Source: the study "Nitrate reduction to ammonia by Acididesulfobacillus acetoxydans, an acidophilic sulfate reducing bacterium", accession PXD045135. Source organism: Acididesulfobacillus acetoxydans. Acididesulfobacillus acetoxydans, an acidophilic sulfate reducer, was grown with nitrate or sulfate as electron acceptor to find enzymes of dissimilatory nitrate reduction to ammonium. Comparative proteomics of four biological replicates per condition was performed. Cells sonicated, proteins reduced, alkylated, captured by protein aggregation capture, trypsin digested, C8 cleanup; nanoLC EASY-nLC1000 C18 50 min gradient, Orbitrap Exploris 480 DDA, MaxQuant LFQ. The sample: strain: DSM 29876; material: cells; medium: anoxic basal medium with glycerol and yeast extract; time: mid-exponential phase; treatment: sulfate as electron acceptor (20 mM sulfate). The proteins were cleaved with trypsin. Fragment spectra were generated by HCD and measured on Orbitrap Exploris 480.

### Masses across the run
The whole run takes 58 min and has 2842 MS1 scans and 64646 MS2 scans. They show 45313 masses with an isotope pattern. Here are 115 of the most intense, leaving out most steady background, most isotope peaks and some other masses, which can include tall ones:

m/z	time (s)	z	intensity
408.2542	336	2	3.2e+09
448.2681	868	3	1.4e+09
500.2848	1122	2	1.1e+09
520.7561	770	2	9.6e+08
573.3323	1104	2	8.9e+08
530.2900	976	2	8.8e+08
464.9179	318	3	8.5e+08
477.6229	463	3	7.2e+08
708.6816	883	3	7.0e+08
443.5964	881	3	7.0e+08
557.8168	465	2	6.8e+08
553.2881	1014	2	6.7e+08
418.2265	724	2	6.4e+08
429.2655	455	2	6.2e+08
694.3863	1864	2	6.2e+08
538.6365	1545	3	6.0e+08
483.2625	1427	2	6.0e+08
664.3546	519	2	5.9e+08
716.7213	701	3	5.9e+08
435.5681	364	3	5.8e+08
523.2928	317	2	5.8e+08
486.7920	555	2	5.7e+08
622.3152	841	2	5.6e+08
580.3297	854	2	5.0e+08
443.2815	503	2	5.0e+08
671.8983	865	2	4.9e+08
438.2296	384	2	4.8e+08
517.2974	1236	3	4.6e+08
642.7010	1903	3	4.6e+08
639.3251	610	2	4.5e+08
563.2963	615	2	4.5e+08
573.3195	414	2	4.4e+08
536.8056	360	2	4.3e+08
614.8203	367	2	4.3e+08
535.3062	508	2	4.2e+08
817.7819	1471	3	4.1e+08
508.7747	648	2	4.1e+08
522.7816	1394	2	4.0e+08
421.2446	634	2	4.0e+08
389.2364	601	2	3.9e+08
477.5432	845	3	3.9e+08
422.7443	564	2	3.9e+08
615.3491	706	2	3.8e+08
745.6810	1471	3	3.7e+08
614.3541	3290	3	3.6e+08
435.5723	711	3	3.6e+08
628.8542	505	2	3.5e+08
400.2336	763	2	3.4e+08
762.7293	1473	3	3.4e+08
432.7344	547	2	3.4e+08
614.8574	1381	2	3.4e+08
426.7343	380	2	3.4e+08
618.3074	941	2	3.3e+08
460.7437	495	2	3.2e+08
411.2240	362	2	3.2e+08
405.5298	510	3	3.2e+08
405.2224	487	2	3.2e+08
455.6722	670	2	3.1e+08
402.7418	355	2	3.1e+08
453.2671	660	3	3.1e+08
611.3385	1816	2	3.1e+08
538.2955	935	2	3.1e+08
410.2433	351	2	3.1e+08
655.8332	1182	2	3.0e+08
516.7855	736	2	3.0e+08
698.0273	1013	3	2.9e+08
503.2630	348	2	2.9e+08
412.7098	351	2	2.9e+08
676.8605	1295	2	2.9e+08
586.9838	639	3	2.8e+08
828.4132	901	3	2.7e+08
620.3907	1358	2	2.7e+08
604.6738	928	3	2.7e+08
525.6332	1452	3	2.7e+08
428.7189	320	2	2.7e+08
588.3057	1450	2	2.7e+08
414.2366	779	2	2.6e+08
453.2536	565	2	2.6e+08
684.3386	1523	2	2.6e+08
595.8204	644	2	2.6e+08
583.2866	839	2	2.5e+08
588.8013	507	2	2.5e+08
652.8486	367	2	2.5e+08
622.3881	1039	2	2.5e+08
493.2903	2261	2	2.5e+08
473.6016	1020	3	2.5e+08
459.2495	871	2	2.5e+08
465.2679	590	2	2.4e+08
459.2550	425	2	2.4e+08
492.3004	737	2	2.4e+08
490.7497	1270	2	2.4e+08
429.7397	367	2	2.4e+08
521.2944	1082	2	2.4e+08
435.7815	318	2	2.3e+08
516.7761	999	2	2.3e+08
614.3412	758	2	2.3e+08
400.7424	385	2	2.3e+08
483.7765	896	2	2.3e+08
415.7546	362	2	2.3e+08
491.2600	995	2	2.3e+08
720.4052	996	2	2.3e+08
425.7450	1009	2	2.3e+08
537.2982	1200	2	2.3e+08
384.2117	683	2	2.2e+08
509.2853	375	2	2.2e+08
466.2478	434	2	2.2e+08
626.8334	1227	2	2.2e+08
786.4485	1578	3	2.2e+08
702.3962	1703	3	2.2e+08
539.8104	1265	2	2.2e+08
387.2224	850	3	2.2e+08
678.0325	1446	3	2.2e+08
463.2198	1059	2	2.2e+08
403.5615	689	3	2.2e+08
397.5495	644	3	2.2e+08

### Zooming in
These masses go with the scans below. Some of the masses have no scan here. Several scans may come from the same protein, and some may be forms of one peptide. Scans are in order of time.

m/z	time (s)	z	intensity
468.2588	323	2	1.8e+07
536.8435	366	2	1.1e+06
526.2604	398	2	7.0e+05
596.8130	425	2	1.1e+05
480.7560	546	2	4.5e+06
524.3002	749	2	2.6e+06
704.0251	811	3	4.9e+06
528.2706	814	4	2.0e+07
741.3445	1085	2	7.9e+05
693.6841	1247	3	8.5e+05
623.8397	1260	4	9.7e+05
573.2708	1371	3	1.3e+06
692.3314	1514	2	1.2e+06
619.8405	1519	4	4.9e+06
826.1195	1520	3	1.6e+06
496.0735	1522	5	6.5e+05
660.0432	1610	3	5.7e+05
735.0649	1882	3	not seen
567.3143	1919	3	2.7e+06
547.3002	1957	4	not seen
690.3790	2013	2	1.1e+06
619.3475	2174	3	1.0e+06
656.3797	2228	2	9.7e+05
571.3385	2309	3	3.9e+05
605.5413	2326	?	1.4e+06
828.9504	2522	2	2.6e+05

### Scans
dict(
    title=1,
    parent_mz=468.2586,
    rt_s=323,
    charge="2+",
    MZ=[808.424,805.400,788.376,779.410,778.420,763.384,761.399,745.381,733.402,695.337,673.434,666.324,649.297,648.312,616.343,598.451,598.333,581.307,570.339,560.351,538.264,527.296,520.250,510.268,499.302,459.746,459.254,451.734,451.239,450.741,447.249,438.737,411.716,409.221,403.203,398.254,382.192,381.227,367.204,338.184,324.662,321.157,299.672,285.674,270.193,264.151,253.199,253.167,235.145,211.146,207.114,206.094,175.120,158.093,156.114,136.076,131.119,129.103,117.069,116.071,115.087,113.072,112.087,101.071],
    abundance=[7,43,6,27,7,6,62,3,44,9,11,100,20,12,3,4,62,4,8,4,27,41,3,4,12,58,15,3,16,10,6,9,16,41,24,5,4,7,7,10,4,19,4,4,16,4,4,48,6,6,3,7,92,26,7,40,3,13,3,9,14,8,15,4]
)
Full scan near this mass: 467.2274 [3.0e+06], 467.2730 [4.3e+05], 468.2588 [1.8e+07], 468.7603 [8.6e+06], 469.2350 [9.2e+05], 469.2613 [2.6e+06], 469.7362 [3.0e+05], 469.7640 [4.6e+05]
Best hit: LRQEAYR [very high]
Fragment assignments:
101.071 imm. Q
112.087 imm. R-NH3
136.076 imm. Y
158.093 y1-NH3
175.120 y1
253.167 b2-NH3
264.151 b4++
270.193 b2
299.672 b5++
321.157 y2-NH3
324.662 y5-H2O++
338.184 y2
381.227 b3-NH3
398.254 b3
403.203 y6-NH3++
409.221 y3
411.716 y6++
459.254 p-H2O++
459.746 p-NH3++
499.302 a4
510.268 b4-NH3
520.250 y4-H2O
527.296 b4
538.264 y4
570.339 a5
581.307 b5-NH3
598.333 b5
648.312 y5-H2O
649.297 y5-NH3
666.324 y5
733.402 a6
761.399 b6
805.400 y6-NH3

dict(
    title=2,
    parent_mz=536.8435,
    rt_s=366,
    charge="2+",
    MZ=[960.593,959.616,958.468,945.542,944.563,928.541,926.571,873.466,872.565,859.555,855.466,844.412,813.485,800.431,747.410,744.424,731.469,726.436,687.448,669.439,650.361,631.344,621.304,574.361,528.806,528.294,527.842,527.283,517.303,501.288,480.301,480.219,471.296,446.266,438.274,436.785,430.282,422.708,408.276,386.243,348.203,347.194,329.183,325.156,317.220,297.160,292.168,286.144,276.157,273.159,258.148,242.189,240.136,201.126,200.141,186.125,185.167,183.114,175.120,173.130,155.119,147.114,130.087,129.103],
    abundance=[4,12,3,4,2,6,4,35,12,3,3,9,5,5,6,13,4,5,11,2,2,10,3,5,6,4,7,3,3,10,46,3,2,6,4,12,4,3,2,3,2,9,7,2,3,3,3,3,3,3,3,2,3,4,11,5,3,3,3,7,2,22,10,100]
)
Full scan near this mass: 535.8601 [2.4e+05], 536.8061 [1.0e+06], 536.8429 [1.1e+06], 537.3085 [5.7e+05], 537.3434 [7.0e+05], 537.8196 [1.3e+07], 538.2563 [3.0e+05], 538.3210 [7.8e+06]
Best hit: ISGKIKEGIK [very high]
Fragment assignments:
129.103 y1-H2O
130.087 y1-NH3
147.114 y1
173.130 a2
183.114 b2-H2O
201.126 b2
240.136 b3-H2O
242.189 y2-H2O
258.148 b3
273.159 int(SGK)
317.220 y3
386.243 b4
408.276 y7++
436.785 y8++
446.266 y4
471.296 y9-H2O++
480.301 y9++
527.842 p-H2O++
574.361 y5
669.439 y6-H2O
687.448 y6
813.485 b8
872.565 y8
926.571 b9
Another precursor seems to contribute: AKELNAVAEK (2+), giving b2 200.141, y2 276.157, b3 329.183, y3 347.194, y5 517.303, y6 631.344

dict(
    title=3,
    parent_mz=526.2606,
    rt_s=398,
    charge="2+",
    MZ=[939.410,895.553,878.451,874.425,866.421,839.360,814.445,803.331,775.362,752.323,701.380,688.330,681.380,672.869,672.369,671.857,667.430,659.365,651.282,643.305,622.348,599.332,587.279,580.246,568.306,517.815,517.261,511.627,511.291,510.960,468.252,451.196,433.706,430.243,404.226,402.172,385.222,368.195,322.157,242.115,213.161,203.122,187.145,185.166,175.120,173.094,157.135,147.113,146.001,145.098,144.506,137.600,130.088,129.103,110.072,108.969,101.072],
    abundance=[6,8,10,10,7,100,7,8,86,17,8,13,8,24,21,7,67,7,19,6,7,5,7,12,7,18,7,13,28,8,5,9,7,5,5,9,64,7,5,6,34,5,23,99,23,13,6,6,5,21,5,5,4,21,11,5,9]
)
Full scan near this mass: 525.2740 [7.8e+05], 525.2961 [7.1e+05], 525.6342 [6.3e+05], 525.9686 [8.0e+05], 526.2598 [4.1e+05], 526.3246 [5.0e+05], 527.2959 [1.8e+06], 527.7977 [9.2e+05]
Best hit: LVSTAEEM[Oxidation]R [very high]
Fragment assignments:
175.120 y1
185.166 a2
213.161 b2
322.157 y2
451.196 y3
517.261 p-H2O++
580.246 y4
587.279 y5-CH4SO
651.282 y5
688.330 y6-CH4SO
752.323 y6
775.362 y7-CH4SO
839.360 y7

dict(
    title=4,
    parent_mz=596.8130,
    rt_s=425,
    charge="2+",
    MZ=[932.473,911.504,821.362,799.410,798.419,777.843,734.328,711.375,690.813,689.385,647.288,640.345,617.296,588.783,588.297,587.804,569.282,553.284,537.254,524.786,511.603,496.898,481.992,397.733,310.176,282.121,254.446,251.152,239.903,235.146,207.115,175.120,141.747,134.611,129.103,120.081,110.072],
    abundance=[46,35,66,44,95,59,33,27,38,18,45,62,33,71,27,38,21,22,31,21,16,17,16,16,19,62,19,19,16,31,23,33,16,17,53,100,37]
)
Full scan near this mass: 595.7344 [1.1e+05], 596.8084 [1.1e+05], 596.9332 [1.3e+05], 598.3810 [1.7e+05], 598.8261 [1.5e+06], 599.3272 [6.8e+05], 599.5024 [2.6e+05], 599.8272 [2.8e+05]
Best hit: SGHLSAPSPSPR [very high]
Fragment assignments:
110.072 imm. H
175.120 y1
282.121 b3
524.786 y10++
553.284 y11++
587.804 p-H2O++
588.297 p-NH3++
640.345 y6
711.375 y7
798.419 y8
911.504 y9

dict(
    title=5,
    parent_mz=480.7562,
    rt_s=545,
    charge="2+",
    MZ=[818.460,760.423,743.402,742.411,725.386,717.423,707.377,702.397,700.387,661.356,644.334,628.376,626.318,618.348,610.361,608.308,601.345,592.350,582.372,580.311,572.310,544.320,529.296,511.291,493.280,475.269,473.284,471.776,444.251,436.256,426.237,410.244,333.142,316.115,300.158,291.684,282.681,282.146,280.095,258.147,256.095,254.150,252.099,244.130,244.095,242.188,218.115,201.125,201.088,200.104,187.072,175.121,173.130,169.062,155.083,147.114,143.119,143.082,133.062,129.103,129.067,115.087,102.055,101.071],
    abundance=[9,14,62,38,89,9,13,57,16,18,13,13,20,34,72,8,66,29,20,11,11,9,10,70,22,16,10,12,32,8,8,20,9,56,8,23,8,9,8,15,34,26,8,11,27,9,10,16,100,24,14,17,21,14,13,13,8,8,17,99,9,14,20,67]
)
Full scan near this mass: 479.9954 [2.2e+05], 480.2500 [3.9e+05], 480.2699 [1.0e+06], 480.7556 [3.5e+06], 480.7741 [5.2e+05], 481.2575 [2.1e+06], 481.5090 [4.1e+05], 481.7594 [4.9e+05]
Best hit: EGIKTVDQA [very high]
Fragment assignments:
101.071 imm. Q
102.055 a1
169.062 b2-H2O
187.072 b2
200.104 y2-H2O
201.088 y2-NH3
218.115 y2
282.146 b3-H2O
300.158 b3
316.115 y3-NH3
333.142 y3
410.244 b4-H2O
444.251 int(KTVD)
511.291 b5-H2O
529.296 b5
610.361 b6-H2O
628.376 b6
644.334 y6-NH3
661.356 y6
725.386 b7-H2O
743.402 b7
Another precursor seems to contribute: SGLTGAQVAR (2+), giving y1 175.121, b3 258.147, y4 473.284, y5 544.320, y6 601.345, y7 702.397

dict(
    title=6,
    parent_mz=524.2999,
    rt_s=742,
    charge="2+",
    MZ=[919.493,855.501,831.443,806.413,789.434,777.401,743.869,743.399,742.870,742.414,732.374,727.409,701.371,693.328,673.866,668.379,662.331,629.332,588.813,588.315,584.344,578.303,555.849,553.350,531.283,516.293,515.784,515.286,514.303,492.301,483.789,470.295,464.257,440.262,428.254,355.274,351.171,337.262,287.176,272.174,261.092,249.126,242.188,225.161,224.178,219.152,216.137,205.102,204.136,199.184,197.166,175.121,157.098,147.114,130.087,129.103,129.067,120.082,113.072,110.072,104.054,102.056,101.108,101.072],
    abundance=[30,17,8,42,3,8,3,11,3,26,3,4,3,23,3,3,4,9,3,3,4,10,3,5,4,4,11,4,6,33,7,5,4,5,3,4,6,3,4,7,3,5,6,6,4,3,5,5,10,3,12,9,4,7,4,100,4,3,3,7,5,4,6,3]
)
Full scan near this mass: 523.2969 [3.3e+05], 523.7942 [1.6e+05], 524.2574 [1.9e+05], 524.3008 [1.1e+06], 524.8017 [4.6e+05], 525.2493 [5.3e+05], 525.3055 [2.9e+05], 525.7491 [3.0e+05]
Best hit: KLIDNLM[Oxidation]GK [very high]
Fragment assignments:
101.108 a1
104.054 imm. M
129.103 y1-H2O
130.087 y1-NH3
147.114 y1
204.136 y2
224.178 b2-H2O
225.161 b2-NH3
242.188 b2
287.176 y3-CH4SO
337.262 b3-H2O
351.171 y3
355.274 b3
464.257 y4
470.295 b4
492.301 p-CH4SO++
514.303 y5-CH4SO
515.286 p-H2O++
515.784 p-NH3++
578.303 y5
584.344 b5
629.332 y6-CH4SO
693.328 y6
742.414 y7-CH4SO
806.413 y7
855.501 y8-CH4SO
919.493 y8

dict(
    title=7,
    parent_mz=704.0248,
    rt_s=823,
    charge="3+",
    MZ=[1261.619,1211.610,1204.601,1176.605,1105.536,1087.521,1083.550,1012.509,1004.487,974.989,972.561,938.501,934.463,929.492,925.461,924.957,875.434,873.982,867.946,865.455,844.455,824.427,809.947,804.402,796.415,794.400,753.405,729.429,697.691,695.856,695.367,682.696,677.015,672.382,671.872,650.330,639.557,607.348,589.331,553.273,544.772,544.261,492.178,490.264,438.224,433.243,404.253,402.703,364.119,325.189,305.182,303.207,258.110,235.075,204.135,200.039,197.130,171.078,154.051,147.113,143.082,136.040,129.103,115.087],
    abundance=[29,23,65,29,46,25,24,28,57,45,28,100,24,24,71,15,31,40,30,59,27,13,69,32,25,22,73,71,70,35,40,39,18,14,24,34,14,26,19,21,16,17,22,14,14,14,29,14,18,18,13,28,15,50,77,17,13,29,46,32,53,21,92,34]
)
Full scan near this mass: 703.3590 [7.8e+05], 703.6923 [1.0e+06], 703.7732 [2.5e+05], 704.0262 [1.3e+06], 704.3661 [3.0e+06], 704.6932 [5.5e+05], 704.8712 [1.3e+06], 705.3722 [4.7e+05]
Best hit: SM[Oxidation]EQIYEGAIKDPAKQGTK [very high]
Fragment assignments:
129.103 y1-H2O
147.113 y1
171.078 b2-CH4SO
235.075 b2
258.110 int(EGA)
305.182 y3
364.119 b3
433.243 y4
492.178 b4
607.348 y12++
671.872 y13++
682.696 p-CH4SO+++
729.429 y7
753.405 y14++
809.947 y15++
844.455 y8
865.455 y16-NH3++
873.982 y16++
929.492 y17-H2O++
938.501 y17++
972.561 y9
Another precursor seems to contribute: RFTGENVAETVGK (2+), giving y2 204.135, y3 303.207, y4 404.253, b7 804.402, b9 1004.487, b10 1105.536, b11 1204.601, b12 1261.619

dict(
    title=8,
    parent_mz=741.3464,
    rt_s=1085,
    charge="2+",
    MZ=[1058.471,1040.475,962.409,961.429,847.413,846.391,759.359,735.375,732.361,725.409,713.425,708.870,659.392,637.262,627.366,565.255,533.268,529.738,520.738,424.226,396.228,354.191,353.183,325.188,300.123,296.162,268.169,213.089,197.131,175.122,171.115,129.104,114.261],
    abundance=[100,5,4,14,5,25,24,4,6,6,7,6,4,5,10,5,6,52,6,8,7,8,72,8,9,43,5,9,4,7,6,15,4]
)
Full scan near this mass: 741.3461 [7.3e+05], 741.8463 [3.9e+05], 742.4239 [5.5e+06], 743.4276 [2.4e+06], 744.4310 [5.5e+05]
Best hit: [Gln->pyro-Glu]-QLAGAPDSPEEQEK [high]
Fragment assignments:
129.104 y1-H2O
197.131 a2
213.089 int(PD)
268.169 a3
296.162 b3
300.123 int(PDS)
325.188 a4
353.183 b4
396.228 a5
424.226 b5
520.738 y9-H2O++
529.738 y9++
533.268 y4
565.255 y10++
759.359 y6
846.391 y7
961.429 y8
1040.475 y9-H2O
1058.471 y9

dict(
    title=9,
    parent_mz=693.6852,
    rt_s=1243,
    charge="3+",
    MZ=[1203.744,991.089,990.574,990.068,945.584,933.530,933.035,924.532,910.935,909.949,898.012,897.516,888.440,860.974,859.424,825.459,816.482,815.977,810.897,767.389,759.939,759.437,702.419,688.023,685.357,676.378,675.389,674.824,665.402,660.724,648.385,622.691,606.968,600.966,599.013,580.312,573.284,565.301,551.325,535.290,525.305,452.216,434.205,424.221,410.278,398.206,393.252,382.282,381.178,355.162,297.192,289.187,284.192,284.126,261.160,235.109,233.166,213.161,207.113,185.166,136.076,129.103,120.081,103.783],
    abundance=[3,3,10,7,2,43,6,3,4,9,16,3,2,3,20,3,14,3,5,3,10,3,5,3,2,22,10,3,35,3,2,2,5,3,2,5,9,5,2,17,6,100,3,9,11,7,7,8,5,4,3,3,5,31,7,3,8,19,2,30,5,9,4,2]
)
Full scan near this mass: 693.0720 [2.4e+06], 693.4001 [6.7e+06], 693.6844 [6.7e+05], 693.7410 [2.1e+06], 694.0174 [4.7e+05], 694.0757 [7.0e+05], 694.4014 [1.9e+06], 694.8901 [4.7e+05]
Best hit: FLTPSGKYEFYSQRAER [high]
Fragment assignments:
120.081 imm. F
136.076 imm. Y
233.166 a2
261.160 b2
573.284 y14+++
606.968 y15+++
674.824 y10++
767.389 y12++
810.897 y13++
859.424 y14++
888.440 b15++
909.949 y15++

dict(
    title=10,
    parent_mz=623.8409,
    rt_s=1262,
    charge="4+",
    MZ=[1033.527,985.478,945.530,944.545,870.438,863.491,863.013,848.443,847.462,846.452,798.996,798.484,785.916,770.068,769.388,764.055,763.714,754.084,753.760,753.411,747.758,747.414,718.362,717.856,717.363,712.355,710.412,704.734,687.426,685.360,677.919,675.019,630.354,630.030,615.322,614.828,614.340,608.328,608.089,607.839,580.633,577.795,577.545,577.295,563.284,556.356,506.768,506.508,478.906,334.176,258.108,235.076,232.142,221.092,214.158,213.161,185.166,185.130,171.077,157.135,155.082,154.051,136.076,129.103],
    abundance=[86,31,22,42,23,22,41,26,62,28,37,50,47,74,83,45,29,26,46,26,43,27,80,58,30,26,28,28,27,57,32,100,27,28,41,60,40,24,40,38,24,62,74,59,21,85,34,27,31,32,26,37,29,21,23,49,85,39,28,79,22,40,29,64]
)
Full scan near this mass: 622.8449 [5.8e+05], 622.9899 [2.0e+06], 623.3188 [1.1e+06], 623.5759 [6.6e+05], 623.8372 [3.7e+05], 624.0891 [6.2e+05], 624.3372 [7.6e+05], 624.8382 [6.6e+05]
Against scan 7, this peptide measures about 382.28 Da heavier. Shared peaks include that scan's b2. Shifted by that mass, divided by the ion's charge: that scan's y12++ to 798.484 (y15++ here), y13++ to 863.013 (y16++ here), y14++ to 944.545 (y17++ here).
Best hit: SM[Oxidation]EQIYEGAIKDPAKQGTKLLR [high]
Fragment assignments:
136.076 imm. Y
171.077 b2-CH4SO
235.076 b2
556.356 y10++
607.839 p-CH4SO++++
608.089 p-CH4SO++++ isotope
630.030 y17+++
677.919 y12++
710.412 y19+++
798.484 y15++
863.013 y16++
944.545 y17++

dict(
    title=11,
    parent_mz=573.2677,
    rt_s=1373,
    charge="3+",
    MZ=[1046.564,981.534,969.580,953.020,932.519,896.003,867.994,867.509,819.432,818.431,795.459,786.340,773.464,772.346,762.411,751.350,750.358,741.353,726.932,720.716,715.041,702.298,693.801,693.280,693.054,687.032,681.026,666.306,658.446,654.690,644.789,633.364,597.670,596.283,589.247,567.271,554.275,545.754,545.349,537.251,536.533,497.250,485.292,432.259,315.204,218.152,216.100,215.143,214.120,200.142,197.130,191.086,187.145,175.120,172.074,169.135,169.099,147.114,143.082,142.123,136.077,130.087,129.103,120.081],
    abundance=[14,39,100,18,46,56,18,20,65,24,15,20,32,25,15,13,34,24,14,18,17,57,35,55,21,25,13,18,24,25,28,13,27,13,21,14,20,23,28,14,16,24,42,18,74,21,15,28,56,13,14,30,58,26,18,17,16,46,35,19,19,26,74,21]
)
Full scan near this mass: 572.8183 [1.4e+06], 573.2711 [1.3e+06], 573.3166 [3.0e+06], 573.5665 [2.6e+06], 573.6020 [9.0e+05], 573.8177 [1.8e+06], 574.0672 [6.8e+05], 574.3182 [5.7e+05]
Best hit: SMEQIYEGAIKDPAK, carrying a calcium ion in place of two protons (+37.947 Da) at an undetermined site [very low]
Fragment assignments:
129.103 y1-H2O
130.087 y1-NH3
136.077 imm. Y
147.114 y1
191.086 a2
200.142 y2-H2O
218.152 y2
315.204 y3
644.789 b11++
702.298 b12++
741.353 y13-H2O++
750.358 y13++
786.340 b14++

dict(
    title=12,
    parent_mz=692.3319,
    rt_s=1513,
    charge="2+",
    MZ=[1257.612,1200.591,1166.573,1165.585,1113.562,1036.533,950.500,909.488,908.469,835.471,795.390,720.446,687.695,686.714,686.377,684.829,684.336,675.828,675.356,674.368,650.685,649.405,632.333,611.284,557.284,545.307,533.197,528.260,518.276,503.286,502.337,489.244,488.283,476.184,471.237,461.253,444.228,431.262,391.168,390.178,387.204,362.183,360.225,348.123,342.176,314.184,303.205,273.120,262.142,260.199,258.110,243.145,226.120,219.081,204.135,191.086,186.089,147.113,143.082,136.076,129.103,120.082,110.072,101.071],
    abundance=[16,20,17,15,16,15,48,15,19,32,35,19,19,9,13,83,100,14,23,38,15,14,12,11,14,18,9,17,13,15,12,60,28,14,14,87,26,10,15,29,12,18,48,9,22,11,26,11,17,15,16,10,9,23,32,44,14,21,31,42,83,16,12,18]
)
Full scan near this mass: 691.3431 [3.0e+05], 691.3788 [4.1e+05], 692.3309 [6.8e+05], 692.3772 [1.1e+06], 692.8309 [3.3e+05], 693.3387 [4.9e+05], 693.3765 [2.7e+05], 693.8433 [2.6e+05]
Best hit: SMEQIYEGAIKD [high]
Fragment assignments:
101.071 imm. Q
136.076 imm. Y
191.086 a2
219.081 b2
262.142 y2
348.123 b3
476.184 b4
503.286 y5
632.333 y6
795.390 y7
908.469 y8
1036.533 y9
1165.585 y10

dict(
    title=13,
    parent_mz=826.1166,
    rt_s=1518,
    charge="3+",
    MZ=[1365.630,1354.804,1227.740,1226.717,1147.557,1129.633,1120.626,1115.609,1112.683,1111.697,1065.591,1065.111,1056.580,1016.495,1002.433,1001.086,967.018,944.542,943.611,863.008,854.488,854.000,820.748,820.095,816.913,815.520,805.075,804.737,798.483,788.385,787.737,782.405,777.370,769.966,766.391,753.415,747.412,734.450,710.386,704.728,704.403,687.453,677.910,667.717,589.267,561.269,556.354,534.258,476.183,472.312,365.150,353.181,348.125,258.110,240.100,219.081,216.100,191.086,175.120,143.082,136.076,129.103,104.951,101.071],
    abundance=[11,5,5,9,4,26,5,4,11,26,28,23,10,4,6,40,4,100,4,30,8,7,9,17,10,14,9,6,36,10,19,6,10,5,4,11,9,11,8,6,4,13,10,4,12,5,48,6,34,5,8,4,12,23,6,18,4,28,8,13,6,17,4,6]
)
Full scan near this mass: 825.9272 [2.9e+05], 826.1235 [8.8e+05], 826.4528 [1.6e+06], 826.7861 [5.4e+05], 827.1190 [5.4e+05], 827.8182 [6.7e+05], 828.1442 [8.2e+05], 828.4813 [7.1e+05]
Compared with scan 10, the neutral mass is about 16.01 Da lighter. The peaks in common include that scan's y10++, y12++, y15++, y16++ and y17++.
Best hit: SMEQIYEGAIKDPAKQGTKLLR [very high]
Fragment assignments:
101.071 imm. Q
136.076 imm. Y
175.120 y1
191.086 a2
219.081 b2
240.100 int(EQ-H2O)
258.110 int(EQ)
348.125 b3
472.312 y8++
476.183 b4
534.258 int(EQIY)
556.354 y10++
561.269 a5
589.267 b5
677.910 y12++
687.453 y6
734.450 y13++
769.966 y14++
798.483 y15++
815.520 y7
854.000 y16-H2O++
854.488 y16-NH3++
863.008 y16++
943.611 y8
944.542 y17++
1001.086 y18++
1065.111 y19++
1111.697 y10
1120.626 y20-H2O++
1129.633 y20++
1226.717 y11
1354.804 y12
1365.630 b12

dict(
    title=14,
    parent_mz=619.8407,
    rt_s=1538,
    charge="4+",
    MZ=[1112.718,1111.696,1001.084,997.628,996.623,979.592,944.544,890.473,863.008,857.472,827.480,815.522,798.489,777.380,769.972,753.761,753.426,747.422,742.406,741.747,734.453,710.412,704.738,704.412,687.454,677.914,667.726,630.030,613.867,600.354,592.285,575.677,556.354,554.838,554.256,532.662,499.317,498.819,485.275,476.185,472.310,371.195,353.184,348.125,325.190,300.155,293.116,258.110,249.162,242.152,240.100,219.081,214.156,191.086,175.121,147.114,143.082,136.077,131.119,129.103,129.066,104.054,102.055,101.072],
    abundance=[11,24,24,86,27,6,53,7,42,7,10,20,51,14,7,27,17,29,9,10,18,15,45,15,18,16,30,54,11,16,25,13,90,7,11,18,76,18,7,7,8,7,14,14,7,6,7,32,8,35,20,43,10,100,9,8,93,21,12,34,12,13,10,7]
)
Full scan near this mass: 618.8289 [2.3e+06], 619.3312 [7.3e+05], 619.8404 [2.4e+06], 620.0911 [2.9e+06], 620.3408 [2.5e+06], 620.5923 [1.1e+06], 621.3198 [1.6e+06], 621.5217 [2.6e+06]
Same neutral mass as scan 13, at another charge and at about the same time. Shared peaks include scan 13's y10++, y12++, y13++, y14++, y15++, y16++, y17++ and y18++.
Best hit: SMEQIYEGAIKDPAKQGTKLLR [very high]
Fragment assignments:
101.072 imm. Q
102.055 imm. E
104.054 imm. M
129.066 int(GA)
136.077 imm. Y
175.121 y1
191.086 a2
214.156 int(QI-CO)
219.081 b2
240.100 int(EQ-H2O)
242.152 int(QI)
258.110 int(EQ)
293.116 int(YE)
348.125 b3
353.184 int(EQI-H2O)
371.195 int(EQI)
472.310 y8++
476.185 b4
498.819 y9-H2O++
499.317 y9-NH3++
532.662 y15+++
556.354 y10++
575.677 y16+++
613.867 y11++
630.030 y17+++
667.726 y18+++
677.914 y12++
687.454 y6
710.412 y19+++
734.453 y13++
753.426 y20+++
753.761 y20+++ isotope
769.972 y14++
798.489 y15++
815.522 y7
863.008 y16++
944.544 y17++
997.628 y9-NH3
1001.084 y18++
1111.696 y10

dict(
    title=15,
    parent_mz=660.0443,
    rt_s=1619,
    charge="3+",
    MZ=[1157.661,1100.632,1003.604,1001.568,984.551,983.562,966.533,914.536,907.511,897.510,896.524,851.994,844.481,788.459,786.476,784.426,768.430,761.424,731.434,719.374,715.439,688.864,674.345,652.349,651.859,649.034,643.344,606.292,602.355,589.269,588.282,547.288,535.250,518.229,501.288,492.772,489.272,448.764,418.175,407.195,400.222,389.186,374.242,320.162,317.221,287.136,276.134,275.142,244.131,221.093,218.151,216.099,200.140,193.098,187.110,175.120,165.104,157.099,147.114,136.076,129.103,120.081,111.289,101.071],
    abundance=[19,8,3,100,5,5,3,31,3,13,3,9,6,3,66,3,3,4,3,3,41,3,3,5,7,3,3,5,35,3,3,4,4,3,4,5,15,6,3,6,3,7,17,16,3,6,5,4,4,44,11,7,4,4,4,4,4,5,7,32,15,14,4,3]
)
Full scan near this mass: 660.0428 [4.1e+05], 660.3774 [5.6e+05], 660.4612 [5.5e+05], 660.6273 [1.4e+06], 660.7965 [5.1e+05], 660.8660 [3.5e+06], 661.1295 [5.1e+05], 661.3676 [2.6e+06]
Best hit: FQELMEKISGKIKEGIK [low]
Fragment assignments:
101.071 imm. Q
120.081 imm. F
129.103 y1-H2O
147.114 y1
276.134 b2
317.221 y3
851.994 y15++
907.511 b16-H2O++
Another precursor seems to contribute: YGVSQAILDGVAK (2+), giving y2 218.151, b2 221.093, b3 320.162, y4 374.242, b4 407.195, b5 535.250, y6 602.355, b6 606.292, y7 715.439, b7 719.374, y8 786.476, y9 914.536, y10 1001.568, y11 1100.632

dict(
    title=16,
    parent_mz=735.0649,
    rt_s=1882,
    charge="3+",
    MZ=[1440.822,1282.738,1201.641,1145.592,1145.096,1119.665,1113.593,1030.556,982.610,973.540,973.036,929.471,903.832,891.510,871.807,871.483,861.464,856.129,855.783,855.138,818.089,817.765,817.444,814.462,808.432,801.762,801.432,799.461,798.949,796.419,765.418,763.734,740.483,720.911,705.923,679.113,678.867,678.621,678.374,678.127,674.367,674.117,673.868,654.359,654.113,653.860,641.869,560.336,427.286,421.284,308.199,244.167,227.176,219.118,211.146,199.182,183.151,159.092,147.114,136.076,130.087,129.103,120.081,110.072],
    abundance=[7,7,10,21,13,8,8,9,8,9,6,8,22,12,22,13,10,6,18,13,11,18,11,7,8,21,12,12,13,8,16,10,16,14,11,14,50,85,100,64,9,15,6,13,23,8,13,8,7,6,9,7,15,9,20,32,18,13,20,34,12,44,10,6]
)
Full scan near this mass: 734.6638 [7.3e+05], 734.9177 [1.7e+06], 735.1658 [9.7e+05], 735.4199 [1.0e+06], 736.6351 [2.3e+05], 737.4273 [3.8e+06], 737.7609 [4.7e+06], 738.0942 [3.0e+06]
Best hit: M[Oxidation]VDWTIPGEAVILGRAKDSK selected as M+1 [very low]; else MVDW[Oxidation]TIPGEAVILGRAKDSK selected as M+1 [very low]
The fragments leave the site open.
Fragment assignments (top candidate):
129.103 y1-H2O
130.087 y1-NH3
147.114 y1
159.092 imm. W
219.118 a2
720.911 y14++
1440.822 y14

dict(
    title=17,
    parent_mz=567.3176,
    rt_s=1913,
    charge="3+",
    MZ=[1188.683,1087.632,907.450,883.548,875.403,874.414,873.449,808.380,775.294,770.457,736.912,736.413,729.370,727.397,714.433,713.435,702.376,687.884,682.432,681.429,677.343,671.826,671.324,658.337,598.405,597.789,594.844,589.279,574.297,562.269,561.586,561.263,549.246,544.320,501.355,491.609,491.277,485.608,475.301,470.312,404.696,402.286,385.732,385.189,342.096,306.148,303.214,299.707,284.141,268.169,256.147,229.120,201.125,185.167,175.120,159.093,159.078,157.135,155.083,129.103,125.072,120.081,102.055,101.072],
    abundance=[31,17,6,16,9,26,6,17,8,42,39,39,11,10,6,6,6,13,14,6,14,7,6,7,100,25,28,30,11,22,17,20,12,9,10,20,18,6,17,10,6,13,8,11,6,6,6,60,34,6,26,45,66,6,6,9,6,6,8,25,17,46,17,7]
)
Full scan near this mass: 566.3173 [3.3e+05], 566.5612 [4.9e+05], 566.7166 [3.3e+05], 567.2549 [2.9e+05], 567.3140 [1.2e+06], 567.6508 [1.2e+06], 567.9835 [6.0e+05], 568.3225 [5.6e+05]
Best hit: VEPWTGFLGDPVVRK [very high]
Fragment assignments:
102.055 imm. E
120.081 imm. F
129.103 y1-H2O
159.078 int(TG)
159.093 imm. W
201.125 a2
229.120 b2
256.147 int(PW-CO)
284.141 int(PW)
299.707 y5++
303.214 y2
306.148 int(TGF)
385.189 int(PWT)
385.732 y7++
402.286 y3
491.277 y13+++
491.609 y13+++ isotope
501.355 y4
544.320 y10++
589.279 int(PWTGF)
594.844 y11++
598.405 y5
687.884 y12++
713.435 y6
736.413 y13++
736.912 y13++ isotope
770.457 y7
883.548 y8
1087.632 y10
1188.683 y11

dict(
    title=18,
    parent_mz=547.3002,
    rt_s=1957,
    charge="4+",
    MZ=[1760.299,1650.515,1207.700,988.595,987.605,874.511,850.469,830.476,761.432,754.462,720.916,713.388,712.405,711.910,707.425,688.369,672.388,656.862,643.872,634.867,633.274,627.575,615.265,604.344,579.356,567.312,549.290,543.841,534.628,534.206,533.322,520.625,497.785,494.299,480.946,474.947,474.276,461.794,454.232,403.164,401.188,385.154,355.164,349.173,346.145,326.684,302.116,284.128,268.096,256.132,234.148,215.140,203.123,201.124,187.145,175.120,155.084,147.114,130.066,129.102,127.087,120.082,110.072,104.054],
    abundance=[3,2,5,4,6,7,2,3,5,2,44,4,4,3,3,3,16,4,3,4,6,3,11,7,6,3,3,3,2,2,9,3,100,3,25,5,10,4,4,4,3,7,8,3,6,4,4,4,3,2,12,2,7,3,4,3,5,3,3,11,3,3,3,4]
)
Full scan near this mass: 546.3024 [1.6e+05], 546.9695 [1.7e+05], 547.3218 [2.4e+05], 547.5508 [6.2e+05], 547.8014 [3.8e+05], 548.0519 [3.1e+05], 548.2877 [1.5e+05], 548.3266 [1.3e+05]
Best hit: MVDWTIPGEAVILGRAKDSK [very high]
Fragment assignments:
104.054 imm. M
129.102 y1-H2O
147.114 y1
203.123 a2
234.148 y2
284.128 int(PGE)
346.145 b3
349.173 y3
355.164 int(PGEA)
385.154 int(DWT-H2O)
403.164 int(DWT)
454.232 int(PGEAV)
480.946 y14+++
494.299 y9++
543.841 y10++
579.356 y11++
615.265 b5-H2O
633.274 b5
634.867 y12-H2O++
643.872 y12++
672.388 y13++
711.910 y14-H2O++
712.405 y14-NH3++
720.916 y14++
761.432 y7
874.511 y8
987.605 y9

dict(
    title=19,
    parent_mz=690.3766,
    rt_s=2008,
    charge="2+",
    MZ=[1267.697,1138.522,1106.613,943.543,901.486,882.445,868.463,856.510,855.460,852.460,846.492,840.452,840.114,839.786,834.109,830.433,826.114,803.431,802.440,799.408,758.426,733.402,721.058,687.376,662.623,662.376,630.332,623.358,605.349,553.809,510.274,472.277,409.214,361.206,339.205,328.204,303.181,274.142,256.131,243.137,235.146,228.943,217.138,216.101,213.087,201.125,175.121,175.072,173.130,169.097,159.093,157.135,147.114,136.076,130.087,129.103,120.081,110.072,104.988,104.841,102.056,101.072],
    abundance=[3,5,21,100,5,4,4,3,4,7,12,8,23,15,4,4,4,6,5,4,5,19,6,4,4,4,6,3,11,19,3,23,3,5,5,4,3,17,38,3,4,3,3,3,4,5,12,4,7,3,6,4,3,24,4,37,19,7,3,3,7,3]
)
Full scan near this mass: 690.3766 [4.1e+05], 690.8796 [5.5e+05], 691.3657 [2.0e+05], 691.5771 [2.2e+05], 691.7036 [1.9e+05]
Best hit: SSVYPLQMLSVR [very high]
Fragment assignments:
101.072 imm. Q
136.076 imm. Y
173.130 int(LS-CO)
175.072 b2
175.121 y1
201.125 int(LS)
256.131 b3-H2O
274.142 b3
339.205 int(PLQ)
472.277 y8++
553.809 y9++
605.349 y5
733.402 y6
846.492 y7
943.543 y8
1106.613 y9

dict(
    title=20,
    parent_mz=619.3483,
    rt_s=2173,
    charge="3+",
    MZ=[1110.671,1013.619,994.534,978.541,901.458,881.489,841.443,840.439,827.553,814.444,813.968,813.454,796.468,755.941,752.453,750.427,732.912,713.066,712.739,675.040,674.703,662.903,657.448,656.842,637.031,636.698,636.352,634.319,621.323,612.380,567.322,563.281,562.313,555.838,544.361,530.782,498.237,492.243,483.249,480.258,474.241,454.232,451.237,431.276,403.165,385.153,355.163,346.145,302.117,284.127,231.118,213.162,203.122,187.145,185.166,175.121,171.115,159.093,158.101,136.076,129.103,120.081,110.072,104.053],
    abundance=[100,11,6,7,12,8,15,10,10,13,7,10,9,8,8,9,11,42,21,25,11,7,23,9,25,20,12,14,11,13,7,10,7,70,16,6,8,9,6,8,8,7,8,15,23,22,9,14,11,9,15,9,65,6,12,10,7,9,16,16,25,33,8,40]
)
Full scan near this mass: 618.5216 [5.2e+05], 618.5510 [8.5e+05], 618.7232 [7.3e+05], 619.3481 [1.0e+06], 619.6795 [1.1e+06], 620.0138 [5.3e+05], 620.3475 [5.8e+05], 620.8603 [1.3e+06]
Against scan 18, this peptide measures about 330.15 Da lighter. The peaks in common include that scan's b3. Shifted by that mass, divided by the ion's charge: scan 18's y7 to 431.276 (y4 here), y8 to 544.361 (y5 here), y9 to 657.448 (y6 here), y14++ to 555.838 (y11++ here).
Best hit: MVDWTIPGEAVILGRAK [very high]
Fragment assignments:
104.053 imm. M
129.103 y1-H2O
159.093 imm. W
171.115 int(AV)
185.166 int(VI-CO)
203.122 a2
213.162 int(VI)
231.118 b2
284.127 int(PGE)
302.117 int(DW)
346.145 b3
355.163 int(PGEA)
385.153 int(DWT-H2O)
403.165 int(DWT)
431.276 y4
454.232 int(PGEAV)
544.361 y5
555.838 y11++
612.380 y12++
657.448 y6
662.903 y13++
755.941 y14++
813.454 y15++
827.553 y8
1013.619 y10
1110.671 y11

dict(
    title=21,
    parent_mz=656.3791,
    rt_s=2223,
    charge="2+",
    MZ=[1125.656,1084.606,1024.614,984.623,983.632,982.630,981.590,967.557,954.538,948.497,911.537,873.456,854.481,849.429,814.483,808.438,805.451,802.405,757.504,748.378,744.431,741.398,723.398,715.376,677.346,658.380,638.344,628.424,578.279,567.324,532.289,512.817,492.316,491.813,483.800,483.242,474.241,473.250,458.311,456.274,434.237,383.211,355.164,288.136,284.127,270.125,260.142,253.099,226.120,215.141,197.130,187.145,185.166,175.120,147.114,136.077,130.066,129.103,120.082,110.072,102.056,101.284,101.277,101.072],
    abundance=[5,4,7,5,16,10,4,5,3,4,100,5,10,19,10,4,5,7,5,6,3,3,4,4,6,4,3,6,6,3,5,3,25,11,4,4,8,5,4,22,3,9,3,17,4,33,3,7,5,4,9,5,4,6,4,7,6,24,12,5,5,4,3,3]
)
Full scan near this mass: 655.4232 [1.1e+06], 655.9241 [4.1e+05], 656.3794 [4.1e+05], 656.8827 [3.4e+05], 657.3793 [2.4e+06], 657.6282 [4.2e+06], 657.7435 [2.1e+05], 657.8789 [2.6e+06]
Best hit: WTIPGEAVILGR [very high]
Fragment assignments:
102.056 imm. E
175.120 y1
187.145 int(TI-CO)
197.130 int(TI-H2O)
215.141 int(TI)
260.142 a2
270.125 b2-H2O
284.127 int(PGE)
288.136 b2
355.164 int(PGEA)
383.211 b3-H2O
456.274 y9++
458.311 y4
512.817 y10++
628.424 y6
814.483 y8
911.537 y9
1024.614 y10
1125.656 y11

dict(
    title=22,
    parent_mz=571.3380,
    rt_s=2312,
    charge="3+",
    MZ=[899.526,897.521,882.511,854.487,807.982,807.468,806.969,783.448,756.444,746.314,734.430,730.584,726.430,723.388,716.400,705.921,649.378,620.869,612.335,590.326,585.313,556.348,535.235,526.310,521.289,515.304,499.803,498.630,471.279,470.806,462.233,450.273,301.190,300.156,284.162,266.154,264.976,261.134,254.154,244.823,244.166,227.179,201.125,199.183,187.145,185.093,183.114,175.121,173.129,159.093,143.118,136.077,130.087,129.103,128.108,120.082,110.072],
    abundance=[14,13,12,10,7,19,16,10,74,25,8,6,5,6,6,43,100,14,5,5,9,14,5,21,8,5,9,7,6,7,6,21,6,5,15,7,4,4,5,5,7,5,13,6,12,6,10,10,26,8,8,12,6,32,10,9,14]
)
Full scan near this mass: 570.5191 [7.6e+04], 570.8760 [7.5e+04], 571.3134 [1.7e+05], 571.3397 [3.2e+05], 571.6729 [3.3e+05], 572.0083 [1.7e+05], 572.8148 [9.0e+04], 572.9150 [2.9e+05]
Best hit: VTTLGELVPILNRMR [very high]
Fragment assignments:
173.129 a2
175.121 y1
183.114 b2-H2O
199.183 int(IL-CO)
201.125 b2
227.179 int(IL)
284.162 b3-H2O
300.156 int(LGE)
450.273 y7++
499.803 y8++
556.348 y9++
620.869 y10++
649.378 y11++
705.921 y12++
756.444 y13++
806.969 y14++
807.468 y14++ isotope
882.511 y7-NH3
899.526 y7

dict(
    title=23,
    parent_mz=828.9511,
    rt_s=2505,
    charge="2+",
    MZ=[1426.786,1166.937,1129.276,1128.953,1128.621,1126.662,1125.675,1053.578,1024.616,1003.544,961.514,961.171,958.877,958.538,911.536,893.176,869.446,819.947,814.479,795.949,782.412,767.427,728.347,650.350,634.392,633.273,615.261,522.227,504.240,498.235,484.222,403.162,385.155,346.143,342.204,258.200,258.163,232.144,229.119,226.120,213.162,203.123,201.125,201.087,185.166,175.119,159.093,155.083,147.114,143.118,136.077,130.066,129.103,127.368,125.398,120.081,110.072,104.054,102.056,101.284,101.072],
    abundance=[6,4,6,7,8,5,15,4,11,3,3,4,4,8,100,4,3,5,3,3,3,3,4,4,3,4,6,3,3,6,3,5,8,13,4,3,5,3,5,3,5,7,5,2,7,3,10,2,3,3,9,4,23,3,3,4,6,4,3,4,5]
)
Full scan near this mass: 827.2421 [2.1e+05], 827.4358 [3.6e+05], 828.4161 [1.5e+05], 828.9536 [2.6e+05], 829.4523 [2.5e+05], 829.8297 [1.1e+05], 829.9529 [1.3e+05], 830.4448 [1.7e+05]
Against scan 20, this peptide measures about 199.14 Da lighter. The peaks in common include scan 20's b3. Shifted by that mass: that scan's y4 to 232.144 (y2 here), y10 to 814.479 (y8 here), y11 to 911.536 (y9 here).
Best hit: MVDWTIPGEAVILGR [very high]
Fragment assignments:
102.056 imm. E
104.054 imm. M
155.083 int(PG)
159.093 imm. W
175.119 y1
185.166 int(VI-CO)
201.087 int(EA)
203.123 a2
213.162 int(VI)
232.144 y2
346.143 b3
385.155 int(DWT-H2O)
403.162 int(DWT)
615.261 b5-H2O
633.273 b5
728.347 b6-H2O
814.479 y8
819.947 p-H2O++
911.536 y9
1024.616 y10
1125.675 y11
1426.786 y13

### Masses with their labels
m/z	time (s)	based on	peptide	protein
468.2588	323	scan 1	LRQEAYR	Control of competence regulator ComK, YlbF/YmcA (A0A8S0X373)
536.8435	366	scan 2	ISGKIKEGIK	Control of competence regulator ComK, YlbF/YmcA (A0A8S0X373)
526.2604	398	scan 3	LVSTAEEM[Oxidation]R	Methyl-accepting chemotaxis (MCP) signaling domain protein (A0A8S0VVJ5)
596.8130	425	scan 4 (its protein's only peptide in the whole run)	SGHLSAPSPSPR	Major facilitator super MFS 1 (A0A8S0WYC9) (rests on one peptide)
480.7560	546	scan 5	EGIKTVDQA	Control of competence regulator ComK, YlbF/YmcA (A0A8S0X373)
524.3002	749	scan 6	KLIDNLM[Oxidation]GK	CO-methylating acetyl-CoA synthase (A0A8S0WGF2)
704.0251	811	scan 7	SM[Oxidation]EQIYEGAIKDPAKQGTK	CO-methylating acetyl-CoA synthase (A0A8S0WGF2)
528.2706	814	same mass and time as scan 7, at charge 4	SM[Oxidation]EQIYEGAIKDPAKQGTK	CO-methylating acetyl-CoA synthase (A0A8S0WGF2)
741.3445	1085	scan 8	[Gln->pyro-Glu]-QLAGAPDSPEEQEK	Control of competence regulator ComK, YlbF/YmcA (A0A8S0X373)
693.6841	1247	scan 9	FLTPSGKYEFYSQRAER	Molybdopterin oxidoreductase (A0A8S0Y3Z7)
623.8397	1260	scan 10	SM[Oxidation]EQIYEGAIKDPAKQGTKLLR	CO-methylating acetyl-CoA synthase (A0A8S0WGF2)
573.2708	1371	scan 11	SMEQIYEGAIKDPAK + a calcium ion in place of two protons (+37.947 Da) (site open) (only a guess)	CO-methylating acetyl-CoA synthase (A0A8S0WGF2), if the peptide is right
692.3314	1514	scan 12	SMEQIYEGAIKD	CO-methylating acetyl-CoA synthase (A0A8S0WGF2)
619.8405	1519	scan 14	SMEQIYEGAIKDPAKQGTKLLR	CO-methylating acetyl-CoA synthase (A0A8S0WGF2)
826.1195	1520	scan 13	SMEQIYEGAIKDPAKQGTKLLR	CO-methylating acetyl-CoA synthase (A0A8S0WGF2)
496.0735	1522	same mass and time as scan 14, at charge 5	SMEQIYEGAIKDPAKQGTKLLR	CO-methylating acetyl-CoA synthase (A0A8S0WGF2)
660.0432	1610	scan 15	FQELMEKISGKIKEGIK (uncertain)	Control of competence regulator ComK, YlbF/YmcA (A0A8S0X373), if the peptide is right
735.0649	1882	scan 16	M[Oxidation]VDWTIPGEAVILGRAKDSK selected as M+1 (only a guess)	CO-methylating acetyl-CoA synthase (A0A8S0WGF2), if the peptide is right
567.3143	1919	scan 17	VEPWTGFLGDPVVRK	CO-methylating acetyl-CoA synthase (A0A8S0WGF2)
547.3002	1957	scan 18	MVDWTIPGEAVILGRAKDSK	CO-methylating acetyl-CoA synthase (A0A8S0WGF2)
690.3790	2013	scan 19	SSVYPLQMLSVR	Molybdopterin oxidoreductase (A0A8S0Y3Z7)
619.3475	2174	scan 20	MVDWTIPGEAVILGRAK	CO-methylating acetyl-CoA synthase (A0A8S0WGF2)
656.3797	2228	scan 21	WTIPGEAVILGR	CO-methylating acetyl-CoA synthase (A0A8S0WGF2)
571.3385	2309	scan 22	VTTLGELVPILNRMR	CO-methylating acetyl-CoA synthase (A0A8S0WGF2)
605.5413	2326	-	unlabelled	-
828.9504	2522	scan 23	MVDWTIPGEAVILGR	CO-methylating acetyl-CoA synthase (A0A8S0WGF2)

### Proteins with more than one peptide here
- Scans 1, 2, 5 and 8: 4 peptides of Control of competence regulator ComK, YlbF/YmcA (DEACI_0469, A0A8S0X373). These scans cover residues 50-56, 58-71 and 102-116 of its 116 residues. Scan 15 may belong here too.
- Scans 6, 7, 10, 12, 13, 14, 17, 18, 20, 21, 22 and 23: 10 peptides of CO-methylating acetyl-CoA synthase (DEACI_1304, A0A8S0WGF2). These scans cover residues 2-23, 73-87, 126-140, 145-164 and 168-176 of its 726 residues. Scans 11 and 16 may belong here too.
- Scans 9 and 19: 2 peptides of Molybdopterin oxidoreductase (DEACI_1719, A0A8S0Y3Z7). These scans cover residues 533-549 and 565-576 of its 692 residues.